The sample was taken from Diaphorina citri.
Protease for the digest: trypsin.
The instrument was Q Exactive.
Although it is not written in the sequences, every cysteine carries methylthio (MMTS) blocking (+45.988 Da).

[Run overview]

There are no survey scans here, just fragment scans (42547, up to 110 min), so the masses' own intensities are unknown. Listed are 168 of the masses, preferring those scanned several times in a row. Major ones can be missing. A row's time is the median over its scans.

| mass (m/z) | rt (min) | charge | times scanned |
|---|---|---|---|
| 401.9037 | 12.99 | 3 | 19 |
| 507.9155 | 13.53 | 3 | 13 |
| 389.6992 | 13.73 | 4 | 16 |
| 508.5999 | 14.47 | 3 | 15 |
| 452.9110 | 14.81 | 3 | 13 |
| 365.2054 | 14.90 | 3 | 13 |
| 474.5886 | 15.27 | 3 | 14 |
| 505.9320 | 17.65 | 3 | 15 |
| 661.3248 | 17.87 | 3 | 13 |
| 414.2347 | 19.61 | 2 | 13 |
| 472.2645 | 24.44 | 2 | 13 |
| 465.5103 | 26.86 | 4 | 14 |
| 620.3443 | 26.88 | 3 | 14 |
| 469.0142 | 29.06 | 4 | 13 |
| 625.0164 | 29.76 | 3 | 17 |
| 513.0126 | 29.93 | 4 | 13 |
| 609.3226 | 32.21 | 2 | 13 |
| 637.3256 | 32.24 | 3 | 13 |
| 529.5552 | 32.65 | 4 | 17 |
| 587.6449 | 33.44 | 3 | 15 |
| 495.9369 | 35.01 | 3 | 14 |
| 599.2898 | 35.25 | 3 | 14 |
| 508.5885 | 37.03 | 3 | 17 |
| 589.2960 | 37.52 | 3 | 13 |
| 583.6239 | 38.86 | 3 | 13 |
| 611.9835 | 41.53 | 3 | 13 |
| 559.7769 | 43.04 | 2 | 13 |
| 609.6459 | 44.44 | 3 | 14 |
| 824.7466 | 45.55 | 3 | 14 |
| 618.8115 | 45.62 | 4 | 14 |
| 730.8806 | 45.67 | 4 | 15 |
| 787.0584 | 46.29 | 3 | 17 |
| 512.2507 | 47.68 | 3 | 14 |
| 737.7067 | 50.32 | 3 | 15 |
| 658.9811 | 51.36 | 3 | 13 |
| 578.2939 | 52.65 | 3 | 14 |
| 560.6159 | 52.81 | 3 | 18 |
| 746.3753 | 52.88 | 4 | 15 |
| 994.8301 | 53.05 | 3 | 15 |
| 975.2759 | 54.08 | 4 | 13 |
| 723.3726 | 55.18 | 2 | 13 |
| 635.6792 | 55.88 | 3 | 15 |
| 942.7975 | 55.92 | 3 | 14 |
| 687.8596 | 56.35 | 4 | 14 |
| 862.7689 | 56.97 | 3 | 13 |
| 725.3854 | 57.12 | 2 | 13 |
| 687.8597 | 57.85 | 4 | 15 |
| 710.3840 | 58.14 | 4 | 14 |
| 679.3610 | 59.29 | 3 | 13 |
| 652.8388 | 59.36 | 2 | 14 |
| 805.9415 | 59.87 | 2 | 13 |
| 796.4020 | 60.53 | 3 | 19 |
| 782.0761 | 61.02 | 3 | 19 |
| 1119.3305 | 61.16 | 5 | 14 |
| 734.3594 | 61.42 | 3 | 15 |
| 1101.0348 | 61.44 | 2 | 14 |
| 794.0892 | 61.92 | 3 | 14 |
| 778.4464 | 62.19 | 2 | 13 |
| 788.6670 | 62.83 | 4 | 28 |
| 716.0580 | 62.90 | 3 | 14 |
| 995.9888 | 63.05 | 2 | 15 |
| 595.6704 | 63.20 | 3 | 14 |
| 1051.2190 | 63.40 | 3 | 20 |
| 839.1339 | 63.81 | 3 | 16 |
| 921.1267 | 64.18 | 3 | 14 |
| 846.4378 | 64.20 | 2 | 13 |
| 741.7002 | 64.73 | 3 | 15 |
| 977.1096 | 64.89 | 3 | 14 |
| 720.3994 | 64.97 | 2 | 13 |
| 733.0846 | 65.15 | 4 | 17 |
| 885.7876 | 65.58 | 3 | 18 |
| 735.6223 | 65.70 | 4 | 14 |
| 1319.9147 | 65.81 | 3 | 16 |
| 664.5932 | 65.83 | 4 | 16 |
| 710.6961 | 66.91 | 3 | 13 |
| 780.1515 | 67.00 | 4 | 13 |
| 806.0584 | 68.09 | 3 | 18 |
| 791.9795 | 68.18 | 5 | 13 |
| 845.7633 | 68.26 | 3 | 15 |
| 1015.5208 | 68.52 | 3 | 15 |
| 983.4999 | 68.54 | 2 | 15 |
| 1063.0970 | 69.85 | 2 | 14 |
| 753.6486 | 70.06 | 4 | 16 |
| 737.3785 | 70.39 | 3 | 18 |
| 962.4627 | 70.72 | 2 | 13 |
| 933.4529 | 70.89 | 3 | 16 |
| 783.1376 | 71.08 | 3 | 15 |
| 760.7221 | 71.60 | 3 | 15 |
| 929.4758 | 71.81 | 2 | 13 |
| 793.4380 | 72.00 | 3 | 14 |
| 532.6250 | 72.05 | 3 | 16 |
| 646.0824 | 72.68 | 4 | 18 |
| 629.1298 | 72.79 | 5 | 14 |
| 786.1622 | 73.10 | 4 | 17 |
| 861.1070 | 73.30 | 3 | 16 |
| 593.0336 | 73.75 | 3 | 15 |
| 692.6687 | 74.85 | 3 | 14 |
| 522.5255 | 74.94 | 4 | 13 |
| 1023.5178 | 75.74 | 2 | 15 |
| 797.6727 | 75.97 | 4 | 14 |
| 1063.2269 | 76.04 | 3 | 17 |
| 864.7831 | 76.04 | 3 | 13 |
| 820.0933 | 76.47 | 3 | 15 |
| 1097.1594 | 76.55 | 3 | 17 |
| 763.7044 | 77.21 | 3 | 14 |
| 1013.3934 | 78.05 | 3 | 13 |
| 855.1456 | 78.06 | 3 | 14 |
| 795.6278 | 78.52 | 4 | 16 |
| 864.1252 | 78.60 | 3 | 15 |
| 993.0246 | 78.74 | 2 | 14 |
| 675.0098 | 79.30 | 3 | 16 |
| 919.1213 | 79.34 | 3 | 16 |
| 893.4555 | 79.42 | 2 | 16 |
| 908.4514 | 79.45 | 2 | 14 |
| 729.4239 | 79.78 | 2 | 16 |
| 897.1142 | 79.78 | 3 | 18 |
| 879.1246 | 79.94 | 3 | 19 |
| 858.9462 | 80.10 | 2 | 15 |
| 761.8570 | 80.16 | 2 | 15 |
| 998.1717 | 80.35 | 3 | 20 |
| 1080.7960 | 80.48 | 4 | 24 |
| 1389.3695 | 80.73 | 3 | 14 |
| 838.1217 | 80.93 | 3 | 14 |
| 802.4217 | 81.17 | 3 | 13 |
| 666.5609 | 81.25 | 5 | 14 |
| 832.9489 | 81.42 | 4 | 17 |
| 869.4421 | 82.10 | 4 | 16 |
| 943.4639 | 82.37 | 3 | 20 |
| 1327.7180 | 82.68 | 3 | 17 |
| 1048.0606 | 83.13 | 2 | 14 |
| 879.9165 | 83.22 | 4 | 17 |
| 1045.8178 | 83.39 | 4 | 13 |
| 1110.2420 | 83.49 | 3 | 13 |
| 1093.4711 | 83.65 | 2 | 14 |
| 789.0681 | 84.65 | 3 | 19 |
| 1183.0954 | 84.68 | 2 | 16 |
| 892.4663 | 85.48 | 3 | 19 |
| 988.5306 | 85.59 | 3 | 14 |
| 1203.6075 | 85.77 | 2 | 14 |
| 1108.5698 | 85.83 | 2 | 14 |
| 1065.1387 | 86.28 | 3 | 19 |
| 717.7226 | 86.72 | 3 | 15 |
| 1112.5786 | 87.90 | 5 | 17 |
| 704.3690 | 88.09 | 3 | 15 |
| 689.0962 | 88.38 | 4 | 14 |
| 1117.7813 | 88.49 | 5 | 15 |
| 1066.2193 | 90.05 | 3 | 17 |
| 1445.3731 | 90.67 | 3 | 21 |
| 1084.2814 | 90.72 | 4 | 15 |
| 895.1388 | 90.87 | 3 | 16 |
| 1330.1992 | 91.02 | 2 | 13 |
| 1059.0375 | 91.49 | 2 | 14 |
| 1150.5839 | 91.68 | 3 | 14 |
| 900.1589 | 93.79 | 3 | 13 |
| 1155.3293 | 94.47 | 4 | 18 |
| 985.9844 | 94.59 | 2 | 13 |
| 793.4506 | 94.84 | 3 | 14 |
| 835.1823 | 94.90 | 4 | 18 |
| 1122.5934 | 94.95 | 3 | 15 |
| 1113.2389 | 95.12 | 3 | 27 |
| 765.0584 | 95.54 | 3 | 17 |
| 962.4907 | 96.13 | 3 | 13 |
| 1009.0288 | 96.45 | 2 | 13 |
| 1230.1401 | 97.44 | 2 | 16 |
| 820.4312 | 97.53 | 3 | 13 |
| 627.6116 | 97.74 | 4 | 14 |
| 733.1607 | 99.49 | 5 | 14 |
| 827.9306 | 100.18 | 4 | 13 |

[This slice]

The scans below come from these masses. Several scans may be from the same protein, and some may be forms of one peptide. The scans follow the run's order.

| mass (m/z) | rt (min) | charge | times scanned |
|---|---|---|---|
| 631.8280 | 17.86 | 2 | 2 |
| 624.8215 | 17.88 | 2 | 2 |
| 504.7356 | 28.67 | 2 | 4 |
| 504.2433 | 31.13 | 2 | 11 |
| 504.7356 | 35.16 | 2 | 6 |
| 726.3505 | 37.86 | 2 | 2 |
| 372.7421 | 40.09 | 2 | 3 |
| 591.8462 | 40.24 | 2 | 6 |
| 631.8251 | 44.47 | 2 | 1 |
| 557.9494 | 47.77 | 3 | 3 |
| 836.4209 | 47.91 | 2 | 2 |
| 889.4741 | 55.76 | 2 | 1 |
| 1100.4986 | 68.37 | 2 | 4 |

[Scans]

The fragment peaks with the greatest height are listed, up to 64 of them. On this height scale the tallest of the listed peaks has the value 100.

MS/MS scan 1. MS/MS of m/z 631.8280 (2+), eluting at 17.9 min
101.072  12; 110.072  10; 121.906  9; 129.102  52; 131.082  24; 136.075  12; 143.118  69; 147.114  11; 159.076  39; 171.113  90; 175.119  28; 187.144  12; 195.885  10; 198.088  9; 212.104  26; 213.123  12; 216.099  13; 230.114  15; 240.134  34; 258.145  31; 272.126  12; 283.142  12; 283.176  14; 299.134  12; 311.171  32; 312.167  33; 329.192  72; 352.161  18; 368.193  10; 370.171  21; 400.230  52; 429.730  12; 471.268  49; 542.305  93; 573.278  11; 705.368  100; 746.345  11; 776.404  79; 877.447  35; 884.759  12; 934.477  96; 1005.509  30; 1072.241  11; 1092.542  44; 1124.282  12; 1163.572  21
What it could be:
#1 VASAGTAYAAAPGR - 99%
Protein: a variant or close relative of RNA-binding protein squid-like isoform X1 (LOC103514559, A0A3Q0J476)
Annotation: int AS-CO 131.082; immonium Y 136.075; a2 143.118; int AS 159.076; b2 171.113; y1 175.119; int SAG-H2O 198.088; int ASA-H2O 212.104; int SAG 216.099; int ASA 230.114; b3-H2O 240.134; b3 258.145; b4-H2O 311.171; y3-NH3 312.167; y3 329.192; b5-H2O 368.193; y4 400.230; y5 471.268; y6 542.305; y7 705.368; y8 776.404; y9 877.447; y11 1005.509; y12 1092.542; y13 1163.572

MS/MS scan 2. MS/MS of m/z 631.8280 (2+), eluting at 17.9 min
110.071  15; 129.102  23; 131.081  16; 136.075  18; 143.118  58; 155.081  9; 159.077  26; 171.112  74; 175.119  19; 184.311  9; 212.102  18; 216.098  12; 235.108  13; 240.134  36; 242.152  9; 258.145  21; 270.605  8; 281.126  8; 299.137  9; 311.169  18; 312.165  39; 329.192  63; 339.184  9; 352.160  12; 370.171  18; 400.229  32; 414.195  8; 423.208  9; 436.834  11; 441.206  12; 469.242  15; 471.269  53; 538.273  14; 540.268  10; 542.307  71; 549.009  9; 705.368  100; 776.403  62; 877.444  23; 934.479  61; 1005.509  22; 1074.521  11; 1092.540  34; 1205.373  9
Same precursor as scan 1 and at about the same time. Shared peaks include that scan's y4, y5, y6, y7, y8, y9, y11 and y12.
What it could be:
#1 VASAGTAYAAAPGR - 99%
Protein: a variant or close relative of RNA-binding protein squid-like isoform X1 (LOC103514559, A0A3Q0J476)
Annotation: int AS-CO 131.081; immonium Y 136.075; a2 143.118; int PG 155.081; int AS 159.077; b2 171.112; y1 175.119; int SAG 216.098; int AY 235.108; b3-H2O 240.134; b3 258.145; b4-H2O 311.169; y3-NH3 312.165; y3 329.192; y4 400.229; b6-H2O 469.242; y5 471.269; y6 542.307; y7 705.368; y8 776.403; y9 877.444; y11 1005.509; y12-H2O 1074.521; y12 1092.540

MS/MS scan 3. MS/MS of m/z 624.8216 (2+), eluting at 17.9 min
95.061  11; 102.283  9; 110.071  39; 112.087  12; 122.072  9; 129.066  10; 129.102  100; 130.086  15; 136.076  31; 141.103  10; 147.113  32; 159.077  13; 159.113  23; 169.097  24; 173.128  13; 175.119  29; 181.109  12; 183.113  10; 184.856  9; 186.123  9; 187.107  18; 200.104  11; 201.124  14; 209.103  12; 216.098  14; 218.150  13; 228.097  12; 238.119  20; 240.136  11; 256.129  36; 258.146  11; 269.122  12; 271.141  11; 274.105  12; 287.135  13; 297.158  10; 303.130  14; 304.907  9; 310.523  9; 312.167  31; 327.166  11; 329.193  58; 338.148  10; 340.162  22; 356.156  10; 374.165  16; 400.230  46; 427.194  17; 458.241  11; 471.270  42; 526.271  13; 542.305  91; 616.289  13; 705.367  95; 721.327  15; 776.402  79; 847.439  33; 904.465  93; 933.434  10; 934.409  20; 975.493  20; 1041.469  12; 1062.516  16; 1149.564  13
What it could be:
#1 VSSAGAAYAAAPGR - 99%
Protein: RNA-binding protein squid-like isoform X1 (LOC103514559, A0A3Q0J476)
Annotation: immonium R-NH3 112.087; int AG 129.066; immonium Y 136.076; int SA 159.077; a2 159.113; b2-H2O 169.097; y1 175.119; b2 187.107; int AGA 200.104; int SAG 216.098; int AAP 240.136; b3-H2O 256.129; int AGAA 271.141; int SAGA 287.135; int AAPG 297.158; int SSAG 303.130; y3-NH3 312.167; b4-H2O 327.166; y3 329.193; y4 400.230; y5 471.270; y6 542.305; y7 705.367; y8 776.402; y9 847.439; y10 904.465; y11 975.493; y13 1149.564

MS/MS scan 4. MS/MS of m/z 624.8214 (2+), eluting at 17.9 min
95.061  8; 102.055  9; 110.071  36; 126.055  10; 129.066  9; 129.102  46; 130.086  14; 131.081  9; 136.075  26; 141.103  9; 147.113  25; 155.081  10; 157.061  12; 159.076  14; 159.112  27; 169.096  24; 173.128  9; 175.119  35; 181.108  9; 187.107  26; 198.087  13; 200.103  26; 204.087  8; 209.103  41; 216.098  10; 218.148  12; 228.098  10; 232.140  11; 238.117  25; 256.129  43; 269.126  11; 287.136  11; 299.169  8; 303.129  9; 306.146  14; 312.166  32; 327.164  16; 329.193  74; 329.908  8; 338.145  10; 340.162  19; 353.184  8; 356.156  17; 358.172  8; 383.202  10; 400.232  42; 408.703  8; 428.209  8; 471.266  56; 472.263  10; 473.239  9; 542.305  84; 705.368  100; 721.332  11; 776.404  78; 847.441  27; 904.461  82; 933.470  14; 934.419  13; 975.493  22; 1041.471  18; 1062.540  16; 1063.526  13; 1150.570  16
The same precursor as scan 3 and at about the same time. The peaks in common include scan 3's y4, y5, y6, y7, y8, y9, y10 and y11.
What it could be:
#1 VSSAGAAYAAAPGR - 99%
Protein: RNA-binding protein squid-like isoform X1 (LOC103514559, A0A3Q0J476)
Annotation: int AG 129.066; int SA-CO 131.081; immonium Y 136.075; int PG 155.081; int SA 159.076; a2 159.112; b2-H2O 169.096; y1 175.119; b2 187.107; int SAG-H2O 198.087; int AGA 200.103; int SAG 216.098; y2 232.140; b3-H2O 256.129; int SAGA 287.136; int SSAG 303.129; int AAY 306.146; y3-NH3 312.166; b4-H2O 327.164; y3 329.193; y7²⁺ 353.184; y4-NH3 383.202; y4 400.232; y5 471.266; b6 473.239; y6 542.305; y7 705.368; y8 776.404; y9 847.441; y10 904.461; y11 975.493; y12 1062.540

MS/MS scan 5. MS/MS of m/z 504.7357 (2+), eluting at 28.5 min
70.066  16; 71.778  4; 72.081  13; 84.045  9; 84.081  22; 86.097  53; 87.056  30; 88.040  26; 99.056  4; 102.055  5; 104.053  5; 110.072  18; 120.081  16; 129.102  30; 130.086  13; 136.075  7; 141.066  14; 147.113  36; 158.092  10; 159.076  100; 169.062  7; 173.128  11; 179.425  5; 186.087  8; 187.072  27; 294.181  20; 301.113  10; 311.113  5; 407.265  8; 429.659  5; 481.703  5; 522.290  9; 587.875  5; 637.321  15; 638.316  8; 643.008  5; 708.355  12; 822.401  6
What it could be:
#1 DANAN(+0.98)DLFK - 99%
Protein: Uncharacterized protein LOC108252078 (LOC108252078, A0A1S4E8J2)
Annotation: immonium K-NH3 84.081; immonium L/I 86.097; immonium N 87.056; a1 88.040; immonium F 120.081; y1-H2O 129.102; y1-NH3 130.086; y1 147.113; int AN-CO 158.092; a2 159.076; b2-H2O 169.062; int AN 186.087; b2 187.072; y2 294.181; b3 301.113; y3 407.265; y4 522.290; y5 637.321; y6 708.355; y7 822.401

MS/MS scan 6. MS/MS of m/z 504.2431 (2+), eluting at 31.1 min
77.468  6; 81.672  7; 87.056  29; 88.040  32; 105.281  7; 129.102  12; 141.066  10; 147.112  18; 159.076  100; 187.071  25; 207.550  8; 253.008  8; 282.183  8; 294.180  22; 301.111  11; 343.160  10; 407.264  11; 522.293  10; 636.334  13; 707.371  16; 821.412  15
Compared with scan 5, the neutral mass is about 0.99 Da lighter. The peaks in common include that scan's b2, b3, y1, y2, y3 and y4. Moved by the same mass: that scan's y5 to 636.334, y6 to 707.371, y7 to 821.412.
What it could be:
#1 DANANDLFK - 99%
Protein: Uncharacterized protein LOC108252078 (LOC108252078, A0A1S4E8J2)
Annotation: immonium N 87.056; a1 88.040; y1-H2O 129.102; y1 147.112; a2 159.076; b2 187.071; y2 294.180; b3 301.111; int NDL 343.160; y3 407.264; y4 522.293; y5 636.334; y6 707.371; y7 821.412

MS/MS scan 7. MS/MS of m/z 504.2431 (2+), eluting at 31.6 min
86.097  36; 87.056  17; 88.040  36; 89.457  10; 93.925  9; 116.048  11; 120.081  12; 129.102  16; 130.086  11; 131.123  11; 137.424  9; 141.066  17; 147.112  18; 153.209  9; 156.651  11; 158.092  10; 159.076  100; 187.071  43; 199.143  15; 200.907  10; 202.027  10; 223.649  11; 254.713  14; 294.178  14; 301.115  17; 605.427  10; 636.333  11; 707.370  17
Same precursor as scan 6. Recurring here: scan 6's b2, b3, y1, y2, y5 and y6.
What it could be:
#1 DANANDLFK - 99%
Protein: Uncharacterized protein LOC108252078 (LOC108252078, A0A1S4E8J2)
Annotation: immonium L/I 86.097; immonium N 87.056; a1 88.040; immonium F 120.081; y1-H2O 129.102; y1-NH3 130.086; y1 147.112; a2 159.076; b2 187.071; y2 294.178; b3 301.115; y5 636.333; y6 707.370

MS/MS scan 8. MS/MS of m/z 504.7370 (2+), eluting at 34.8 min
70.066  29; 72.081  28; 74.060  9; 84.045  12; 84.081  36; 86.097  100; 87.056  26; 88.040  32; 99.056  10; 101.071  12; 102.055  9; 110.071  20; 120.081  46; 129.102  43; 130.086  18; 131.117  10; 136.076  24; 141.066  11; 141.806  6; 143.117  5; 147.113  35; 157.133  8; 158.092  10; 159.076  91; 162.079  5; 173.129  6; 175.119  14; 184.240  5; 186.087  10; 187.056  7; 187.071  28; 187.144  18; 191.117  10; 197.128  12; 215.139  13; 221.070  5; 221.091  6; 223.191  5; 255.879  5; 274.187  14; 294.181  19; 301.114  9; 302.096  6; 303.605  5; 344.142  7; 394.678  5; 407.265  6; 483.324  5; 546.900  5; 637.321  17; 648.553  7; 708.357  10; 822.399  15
Same precursor as scan 5, but 6 min later. The peaks in common include that scan's b2, b3, y1, y2, y3, y5, y6 and y7.
What it could be:
#1 DANAN(+0.98)DLFK - 95%
Protein: Uncharacterized protein LOC108252078 (LOC108252078, A0A1S4E8J2)
Annotation: immonium K-NH3 84.081; immonium L/I 86.097; immonium N 87.056; a1 88.040; immonium F 120.081; y1-H2O 129.102; y1-NH3 130.086; y1 147.113; int AN-CO 158.092; a2 159.076; int AN 186.087; b2 187.071; y2 294.181; b3 301.114; int AN(+0.98)D 302.096; int N(+0.98)DL 344.142; y3 407.265; y5 637.321; y6 708.357; y7 822.399

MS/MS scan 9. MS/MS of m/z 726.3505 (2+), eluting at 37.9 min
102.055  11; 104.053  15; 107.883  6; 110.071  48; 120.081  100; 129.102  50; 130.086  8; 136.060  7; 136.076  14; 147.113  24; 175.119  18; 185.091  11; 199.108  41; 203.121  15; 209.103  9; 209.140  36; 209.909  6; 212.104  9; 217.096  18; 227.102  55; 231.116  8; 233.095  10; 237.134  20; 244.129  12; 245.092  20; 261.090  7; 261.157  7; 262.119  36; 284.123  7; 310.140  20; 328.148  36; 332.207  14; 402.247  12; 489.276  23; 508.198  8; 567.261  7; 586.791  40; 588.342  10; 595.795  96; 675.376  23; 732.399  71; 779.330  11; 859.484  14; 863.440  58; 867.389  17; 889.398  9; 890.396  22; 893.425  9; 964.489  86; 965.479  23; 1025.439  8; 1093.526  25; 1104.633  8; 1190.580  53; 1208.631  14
What it could be:
#1 FNPETMGSVSGAVR - 99%
Protein: RNA-binding protein squid-like isoform X1 (LOC103514559, A0A3Q0J476)
Annotation: immonium E 102.055; immonium M 104.053; immonium F 120.081; y1 175.119; int PE-CO 199.108; int NP 212.104; int PE 227.102; int TM 233.095; int GSV 244.129; b2-NH3 245.092; b2 262.119; int PET-H2O 310.140; int PET 328.148; y4 402.247; y5 489.276; y12-H2O²⁺ 586.791; y6 588.342; y12²⁺ 595.795; y7 675.376; y8 732.399; y9 863.440; y10 964.489; y11 1093.526; y12 1190.580

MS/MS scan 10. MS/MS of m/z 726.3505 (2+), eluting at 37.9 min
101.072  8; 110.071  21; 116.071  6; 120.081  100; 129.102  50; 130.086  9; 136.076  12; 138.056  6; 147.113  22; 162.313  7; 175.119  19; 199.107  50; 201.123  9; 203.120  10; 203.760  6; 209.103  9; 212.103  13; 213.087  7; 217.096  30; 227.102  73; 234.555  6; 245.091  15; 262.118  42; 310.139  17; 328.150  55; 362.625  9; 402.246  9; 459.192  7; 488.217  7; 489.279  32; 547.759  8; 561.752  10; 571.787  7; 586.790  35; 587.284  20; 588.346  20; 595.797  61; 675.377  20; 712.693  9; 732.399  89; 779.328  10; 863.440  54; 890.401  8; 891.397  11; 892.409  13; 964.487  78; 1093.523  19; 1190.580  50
The same precursor as scan 9 and at about the same time. The peaks in common include scan 9's y6, y7, y8, y9, y10, y11, y12 and y12²⁺.
What it could be:
#1 FNPETMGSVSGAVR - 99%
Protein: RNA-binding protein squid-like isoform X1 (LOC103514559, A0A3Q0J476)
Annotation: immonium F 120.081; y1 175.119; int PE-CO 199.107; int NP 212.103; int PE 227.102; b2-NH3 245.091; b2 262.118; int PET-H2O 310.139; int PET 328.150; y4 402.246; int PETM 459.192; b4 488.217; y5 489.279; y12-H2O²⁺ 586.790; y12-NH3²⁺ 587.284; y6 588.346; y12²⁺ 595.797; y7 675.377; y8 732.399; y9 863.440; y10 964.487; y11 1093.523; y12 1190.580

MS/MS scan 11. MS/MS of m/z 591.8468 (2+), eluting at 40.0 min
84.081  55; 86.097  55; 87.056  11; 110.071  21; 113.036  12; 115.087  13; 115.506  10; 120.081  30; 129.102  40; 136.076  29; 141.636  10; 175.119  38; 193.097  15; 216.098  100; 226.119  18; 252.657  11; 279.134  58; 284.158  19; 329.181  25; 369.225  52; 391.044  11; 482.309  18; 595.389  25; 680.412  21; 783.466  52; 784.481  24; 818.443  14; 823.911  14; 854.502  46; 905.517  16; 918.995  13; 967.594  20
What it could be:
#1 TGGLDLVVVPGR - 90%
Protein: 5-formyltetrahydrofolate cyclo-ligase (LOC103512125, A0A3Q0IZ18)
Annotation: immonium L/I 86.097; y1 175.119; b3 216.098; b4 329.181; b9 854.502; y9 967.594

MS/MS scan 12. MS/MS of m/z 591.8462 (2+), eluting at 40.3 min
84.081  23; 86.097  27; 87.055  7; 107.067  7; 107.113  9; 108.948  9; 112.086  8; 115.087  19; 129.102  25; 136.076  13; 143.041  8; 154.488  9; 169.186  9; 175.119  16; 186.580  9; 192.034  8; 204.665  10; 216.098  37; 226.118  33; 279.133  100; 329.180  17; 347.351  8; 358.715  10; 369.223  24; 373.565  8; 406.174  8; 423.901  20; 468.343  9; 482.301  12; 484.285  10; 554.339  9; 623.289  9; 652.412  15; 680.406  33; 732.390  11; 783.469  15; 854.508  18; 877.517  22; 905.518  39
The same precursor as scan 11 and at about the same time. The peaks in common include scan 11's b3, b4, b9 and y1.
What it could be:
#1 TGGLDLVVVPGR - 90%
Protein: 5-formyltetrahydrofolate cyclo-ligase (LOC103512125, A0A3Q0IZ18)
Annotation: immonium L/I 86.097; immonium R-NH3 112.086; y1 175.119; b3 216.098; b4 329.180; b9 854.508

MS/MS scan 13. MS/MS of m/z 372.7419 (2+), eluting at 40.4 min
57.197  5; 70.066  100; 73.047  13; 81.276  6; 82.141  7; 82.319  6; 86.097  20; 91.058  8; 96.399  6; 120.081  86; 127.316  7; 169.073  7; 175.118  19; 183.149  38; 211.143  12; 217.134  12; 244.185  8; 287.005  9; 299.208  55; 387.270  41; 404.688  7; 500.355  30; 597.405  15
What it could be: no reliable match

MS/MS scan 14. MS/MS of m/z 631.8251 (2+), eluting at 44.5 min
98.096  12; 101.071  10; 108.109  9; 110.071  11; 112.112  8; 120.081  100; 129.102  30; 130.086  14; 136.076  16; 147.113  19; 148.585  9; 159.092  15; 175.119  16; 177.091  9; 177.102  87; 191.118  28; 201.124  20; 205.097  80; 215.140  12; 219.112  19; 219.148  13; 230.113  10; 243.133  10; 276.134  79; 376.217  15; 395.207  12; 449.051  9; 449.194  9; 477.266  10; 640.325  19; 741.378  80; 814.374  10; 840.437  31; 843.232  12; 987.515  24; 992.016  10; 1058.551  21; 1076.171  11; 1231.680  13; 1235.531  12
What it could be:
#1 GFAFVTYTTQK - 99%
Protein: RNA-binding protein squid-like isoform X1 (LOC103514559, A0A3Q0J476)
Annotation: immonium Q 101.071; immonium F 120.081; y1-H2O 129.102; y1-NH3 130.086; immonium Y 136.076; y1 147.113; a2 177.102; int FA-CO 191.118; int VT 201.124; b2 205.097; int FA 219.112; int TQ 230.113; b3 276.134; y3 376.217; y4 477.266; y5 640.325; y6 741.378; y7 840.437; y8 987.515; y9 1058.551

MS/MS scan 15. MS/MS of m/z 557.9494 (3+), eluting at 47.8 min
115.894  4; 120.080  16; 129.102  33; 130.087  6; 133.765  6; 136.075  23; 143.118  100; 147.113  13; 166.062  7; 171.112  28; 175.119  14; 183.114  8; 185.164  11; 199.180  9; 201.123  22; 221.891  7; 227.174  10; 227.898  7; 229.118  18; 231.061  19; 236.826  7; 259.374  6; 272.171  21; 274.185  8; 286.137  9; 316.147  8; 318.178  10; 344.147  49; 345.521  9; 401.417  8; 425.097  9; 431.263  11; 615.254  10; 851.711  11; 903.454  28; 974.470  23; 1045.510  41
What it could be:
#1 AVDDLLAAGDHYIGNK - 90%
Protein: RNA-binding protein squid-like isoform X1 (LOC103514559, A0A3Q0J476)
Annotation: y1-H2O 129.102; y1-NH3 130.087; immonium Y 136.075; a2 143.118; y1 147.113; b2 171.112; int LL-CO 199.180; int DL-CO 201.123; int LL 227.174; int DL 229.118; int DD 231.061; b3 286.137; y3 318.178; int DDL 344.147; y4 431.263; y9 974.470; y10 1045.510

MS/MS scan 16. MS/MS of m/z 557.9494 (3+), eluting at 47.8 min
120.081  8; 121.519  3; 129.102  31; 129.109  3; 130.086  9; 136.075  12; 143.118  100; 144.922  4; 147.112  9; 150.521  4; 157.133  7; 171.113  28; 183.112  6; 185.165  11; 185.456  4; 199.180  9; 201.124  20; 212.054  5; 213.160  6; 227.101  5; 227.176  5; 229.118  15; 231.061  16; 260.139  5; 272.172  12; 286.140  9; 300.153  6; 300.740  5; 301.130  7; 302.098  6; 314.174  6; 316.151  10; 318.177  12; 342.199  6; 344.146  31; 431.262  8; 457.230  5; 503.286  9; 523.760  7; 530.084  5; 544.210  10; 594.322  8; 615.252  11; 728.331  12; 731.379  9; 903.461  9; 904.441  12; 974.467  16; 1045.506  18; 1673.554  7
The same precursor as scan 15 and at about the same time. Shared peaks include that scan's b2, b3, y1, y3, y4, y9 and y10.
What it could be:
#1 AVDDLLAAGDHYIGNK - 99%
Protein: RNA-binding protein squid-like isoform X1 (LOC103514559, A0A3Q0J476)
Annotation: y1-H2O 129.102; y1-NH3 130.086; immonium Y 136.075; a2 143.118; y1 147.112; b2 171.113; int LL-CO 199.180; int DL-CO 201.124; int LL 227.176; int DL 229.118; int DD 231.061; b3 286.140; int HY 301.130; y3 318.177; int DDL 344.146; y4 431.262; int DDLL 457.230; y5 594.322; y6 731.379; y9 974.467; y10 1045.506

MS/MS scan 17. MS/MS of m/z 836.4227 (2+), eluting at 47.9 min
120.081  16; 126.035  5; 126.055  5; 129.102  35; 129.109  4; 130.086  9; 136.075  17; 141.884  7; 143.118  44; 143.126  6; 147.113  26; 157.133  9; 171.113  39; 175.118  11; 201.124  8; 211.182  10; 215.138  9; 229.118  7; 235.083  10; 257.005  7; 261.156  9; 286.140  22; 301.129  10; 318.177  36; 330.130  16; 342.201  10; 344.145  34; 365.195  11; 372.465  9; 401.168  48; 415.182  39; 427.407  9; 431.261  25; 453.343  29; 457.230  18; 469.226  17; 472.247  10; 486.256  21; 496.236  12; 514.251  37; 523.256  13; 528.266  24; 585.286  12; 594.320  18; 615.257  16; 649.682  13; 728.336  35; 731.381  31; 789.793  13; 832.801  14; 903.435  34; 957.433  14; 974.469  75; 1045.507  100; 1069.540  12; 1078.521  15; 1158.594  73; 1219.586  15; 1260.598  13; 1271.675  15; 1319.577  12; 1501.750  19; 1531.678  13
The same neutral mass as scan 15, in a different charge state and at about the same time. The peaks in common include that scan's b2, b3, y1, y3, y4, y9 and y10.
What it could be:
#1 AVDDLLAAGDHYIGNK - 99%
Protein: RNA-binding protein squid-like isoform X1 (LOC103514559, A0A3Q0J476)
Annotation: y1-H2O 129.102; y1-NH3 130.086; immonium Y 136.075; a2 143.118; y1 147.113; b2 171.113; int DL-CO 201.124; int DL 229.118; y2 261.156; b3 286.140; int HY 301.129; y3 318.177; int VDD 330.130; int DLL 342.201; int DDL 344.145; b4 401.168; y4 431.261; int DDLL 457.230; a5 486.256; b5-H2O 496.236; b5 514.251; y10²⁺ 523.256; y5 594.320; y6 731.381; y8 903.435; y9 974.469; y10 1045.507; b11 1078.521; y11 1158.594; y12 1271.675

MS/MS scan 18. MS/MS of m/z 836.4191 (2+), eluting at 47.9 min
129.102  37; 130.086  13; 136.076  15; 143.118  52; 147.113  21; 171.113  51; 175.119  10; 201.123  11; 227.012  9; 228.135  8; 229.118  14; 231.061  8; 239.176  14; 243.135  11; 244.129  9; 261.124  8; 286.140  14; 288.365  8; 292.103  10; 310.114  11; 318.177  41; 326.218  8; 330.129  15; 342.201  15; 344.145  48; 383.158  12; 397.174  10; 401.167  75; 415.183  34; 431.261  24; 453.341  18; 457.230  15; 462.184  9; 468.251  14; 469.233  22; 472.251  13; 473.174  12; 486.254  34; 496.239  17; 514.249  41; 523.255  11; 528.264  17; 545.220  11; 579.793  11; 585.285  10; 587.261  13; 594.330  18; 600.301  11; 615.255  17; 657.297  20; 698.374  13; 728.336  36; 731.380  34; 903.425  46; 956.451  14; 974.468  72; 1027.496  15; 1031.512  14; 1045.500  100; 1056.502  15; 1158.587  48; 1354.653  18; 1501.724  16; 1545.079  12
Same neutral mass as scan 15, at another charge and at about the same time. The peaks in common include scan 15's b2, b3, y1, y3, y4, y9 and y10.
What it could be:
#1 AVDDLLAAGDHYIGNK - 99%
Protein: RNA-binding protein squid-like isoform X1 (LOC103514559, A0A3Q0J476)
Annotation: y1-H2O 129.102; y1-NH3 130.086; immonium Y 136.076; a2 143.118; y1 147.113; b2 171.113; int DL-CO 201.123; int DL 229.118; int DD 231.061; y2-NH3 244.129; b3 286.140; int GDH 310.114; y3 318.177; int VDD 330.129; int DLL 342.201; int DDL 344.145; b4-H2O 383.158; b4 401.167; y4 431.261; int DDLL 457.230; int GDHY 473.174; a5 486.254; b5-H2O 496.239; b5 514.249; y10²⁺ 523.255; y11²⁺ 579.793; y5 594.330; b7 698.374; y6 731.380; y8 903.425; y9-H2O 956.451; y9 974.468; y10-H2O 1027.496; y10 1045.500; y11 1158.587; b13 1354.653; y14 1501.724

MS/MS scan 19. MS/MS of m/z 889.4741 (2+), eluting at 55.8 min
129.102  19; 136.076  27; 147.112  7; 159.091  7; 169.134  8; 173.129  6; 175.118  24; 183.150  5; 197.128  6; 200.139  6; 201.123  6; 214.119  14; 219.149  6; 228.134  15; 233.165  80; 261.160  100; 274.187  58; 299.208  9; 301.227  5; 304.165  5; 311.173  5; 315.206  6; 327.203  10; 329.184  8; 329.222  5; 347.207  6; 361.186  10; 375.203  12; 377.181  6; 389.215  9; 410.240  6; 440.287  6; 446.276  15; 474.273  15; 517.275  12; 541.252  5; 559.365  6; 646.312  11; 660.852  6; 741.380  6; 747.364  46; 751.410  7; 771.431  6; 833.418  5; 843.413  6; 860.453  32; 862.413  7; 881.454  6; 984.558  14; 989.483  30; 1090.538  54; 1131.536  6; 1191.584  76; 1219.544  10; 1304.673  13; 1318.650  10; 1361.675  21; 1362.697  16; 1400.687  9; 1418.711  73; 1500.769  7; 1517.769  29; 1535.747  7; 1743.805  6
What it could be:
#1 IFVGGLTTEITEQDVR - 99%
Protein: RNA-binding protein squid-like isoform X1 (LOC103514559, A0A3Q0J476)
Annotation: y1 175.118; int VGG 214.119; int GGL 228.134; a2 233.165; b2 261.160; y2 274.187; int FVG 304.165; int VGGL 327.203; int GGLT 329.184; int FVGG 361.186; y3 389.215; a5 446.276; b5 474.273; y4 517.275; y5 646.312; y6 747.364; b8-H2O 771.431; y7-NH3 843.413; y7 860.453; y8 989.483; y9 1090.538; y10 1191.584; y11 1304.673; y12 1361.675; y13-H2O 1400.687; y13 1418.711; y14-NH3 1500.769; y14 1517.769

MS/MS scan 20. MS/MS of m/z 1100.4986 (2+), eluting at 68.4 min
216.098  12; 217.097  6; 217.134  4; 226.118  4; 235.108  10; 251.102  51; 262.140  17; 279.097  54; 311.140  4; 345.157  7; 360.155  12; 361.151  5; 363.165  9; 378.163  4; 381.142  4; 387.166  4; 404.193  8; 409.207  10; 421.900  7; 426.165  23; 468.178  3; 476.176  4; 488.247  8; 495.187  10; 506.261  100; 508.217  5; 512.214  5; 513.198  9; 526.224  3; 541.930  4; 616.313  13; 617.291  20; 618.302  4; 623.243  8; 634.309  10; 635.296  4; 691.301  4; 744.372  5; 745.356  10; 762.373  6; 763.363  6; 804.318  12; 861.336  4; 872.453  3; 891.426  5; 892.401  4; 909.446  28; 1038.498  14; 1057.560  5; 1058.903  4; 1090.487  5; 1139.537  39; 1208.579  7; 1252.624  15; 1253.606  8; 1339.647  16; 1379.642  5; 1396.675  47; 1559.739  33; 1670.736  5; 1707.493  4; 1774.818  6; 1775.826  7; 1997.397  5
What it could be:
#1 DYFSQYGSITEFQQPFDK - 99%
Protein: RNA-binding protein squid-like isoform X1 (LOC103514559, A0A3Q0J476)
Annotation: int SQ 216.098; int FS-H2O 217.097; int QP 226.118; int FS 235.108; a2 251.102; y2 262.140; b2 279.097; int YF 311.140; int FSQ-H2O 345.157; int PFD 360.155; int FSQ 363.165; int TEF 378.163; int FQQ 404.193; y3 409.207; b3 426.165; y4-H2O 488.247; b4-H2O 495.187; y4 506.261; b4 513.198; y5-H2O 616.313; y5-NH3 617.291; y10-NH3²⁺ 618.302; b5-H2O 623.243; y6-H2O 744.372; y6-NH3 745.356; y6 762.373; b6 804.318; b7 861.336; y7-H2O 891.426; y7 909.446; y8 1038.498; y9 1139.537; y10 1252.624; y11 1339.647; y12-NH3 1379.642; y12 1396.675; y13 1559.739; y15 1774.818; y15 13C 1775.826

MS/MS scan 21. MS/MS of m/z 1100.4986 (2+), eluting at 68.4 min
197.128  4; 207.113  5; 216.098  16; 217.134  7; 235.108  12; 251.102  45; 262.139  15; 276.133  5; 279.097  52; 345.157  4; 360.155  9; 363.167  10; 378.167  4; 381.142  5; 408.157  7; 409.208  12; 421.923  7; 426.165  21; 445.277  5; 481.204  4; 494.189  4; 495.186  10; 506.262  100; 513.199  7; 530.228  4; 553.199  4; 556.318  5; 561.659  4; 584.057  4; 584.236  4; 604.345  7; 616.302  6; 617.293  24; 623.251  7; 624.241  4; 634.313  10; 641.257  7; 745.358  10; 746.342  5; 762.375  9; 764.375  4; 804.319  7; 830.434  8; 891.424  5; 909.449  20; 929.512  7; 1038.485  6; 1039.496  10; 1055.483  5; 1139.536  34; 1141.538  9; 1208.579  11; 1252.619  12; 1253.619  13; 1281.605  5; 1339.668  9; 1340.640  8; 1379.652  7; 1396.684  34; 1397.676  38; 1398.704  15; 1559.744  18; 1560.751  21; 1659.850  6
The same precursor as scan 20 and at about the same time. The peaks in common include that scan's y6, y7, y8, y9, y10, y11, y12 and y13.
What it could be:
#1 DYFSQYGSITEFQQPFDK - 99%
Protein: RNA-binding protein squid-like isoform X1 (LOC103514559, A0A3Q0J476)
Annotation: int FS-CO 207.113; int SQ 216.098; int FS 235.108; a2 251.102; y2 262.139; int FQ 276.133; b2 279.097; int FSQ-H2O 345.157; int PFD 360.155; int FSQ 363.167; int TEF 378.167; b3-H2O 408.157; y3 409.208; b3 426.165; b4-H2O 495.186; y4 506.262; b4 513.199; y5-H2O 616.302; y5-NH3 617.293; b5-H2O 623.251; y5 634.313; b5 641.257; y6-NH3 745.358; y6 762.375; b6 804.319; y7-H2O 891.424; y7 909.449; y8 1038.485; y9 1139.536; y10 1252.619; y10 13C 1253.619; y11 1339.668; y12-NH3 1379.652; y12 1396.684; y12 13C 1397.676; y13 1559.744; y13 13C 1560.751

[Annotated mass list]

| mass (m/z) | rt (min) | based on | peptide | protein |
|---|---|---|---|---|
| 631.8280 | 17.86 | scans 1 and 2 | VASAGTAYAAAPGR | a variant or close relative of RNA-binding protein squid-like isoform X1 (A0A3Q0J476) |
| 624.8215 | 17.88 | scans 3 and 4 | VSSAGAAYAAAPGR | RNA-binding protein squid-like isoform X1 (A0A3Q0J476) |
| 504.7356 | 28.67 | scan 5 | DANAN(+0.98)DLFK | Uncharacterized protein LOC108252078 (A0A1S4E8J2) |
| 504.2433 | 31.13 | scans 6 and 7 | DANANDLFK | Uncharacterized protein LOC108252078 (A0A1S4E8J2) |
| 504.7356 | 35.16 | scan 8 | DANAN(+0.98)DLFK | Uncharacterized protein LOC108252078 (A0A1S4E8J2) |
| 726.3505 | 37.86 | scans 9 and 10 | FNPETMGSVSGAVR | RNA-binding protein squid-like isoform X1 (A0A3Q0J476) |
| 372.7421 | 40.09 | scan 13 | unknown | - |
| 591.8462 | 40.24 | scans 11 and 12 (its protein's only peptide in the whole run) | TGGLDLVVVPGR | 5-formyltetrahydrofolate cyclo-ligase (A0A3Q0IZ18) (rests on one peptide) |
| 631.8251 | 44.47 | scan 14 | GFAFVTYTTQK | RNA-binding protein squid-like isoform X1 (A0A3Q0J476) |
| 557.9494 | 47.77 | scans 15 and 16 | AVDDLLAAGDHYIGNK | RNA-binding protein squid-like isoform X1 (A0A3Q0J476) |
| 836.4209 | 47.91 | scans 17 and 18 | AVDDLLAAGDHYIGNK | RNA-binding protein squid-like isoform X1 (A0A3Q0J476) |
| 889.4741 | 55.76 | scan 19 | IFVGGLTTEITEQDVR | RNA-binding protein squid-like isoform X1 (A0A3Q0J476) |
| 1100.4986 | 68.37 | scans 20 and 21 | DYFSQYGSITEFQQPFDK | RNA-binding protein squid-like isoform X1 (A0A3Q0J476) |

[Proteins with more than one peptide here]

- Scans 1, 2, 3, 4, 9, 10, 14, 15, 16, 17, 18, 19, 20 and 21: 7 peptides of RNA-binding protein squid-like isoform X1 (LOC103514559, A0A3Q0J476) or of its close relatives.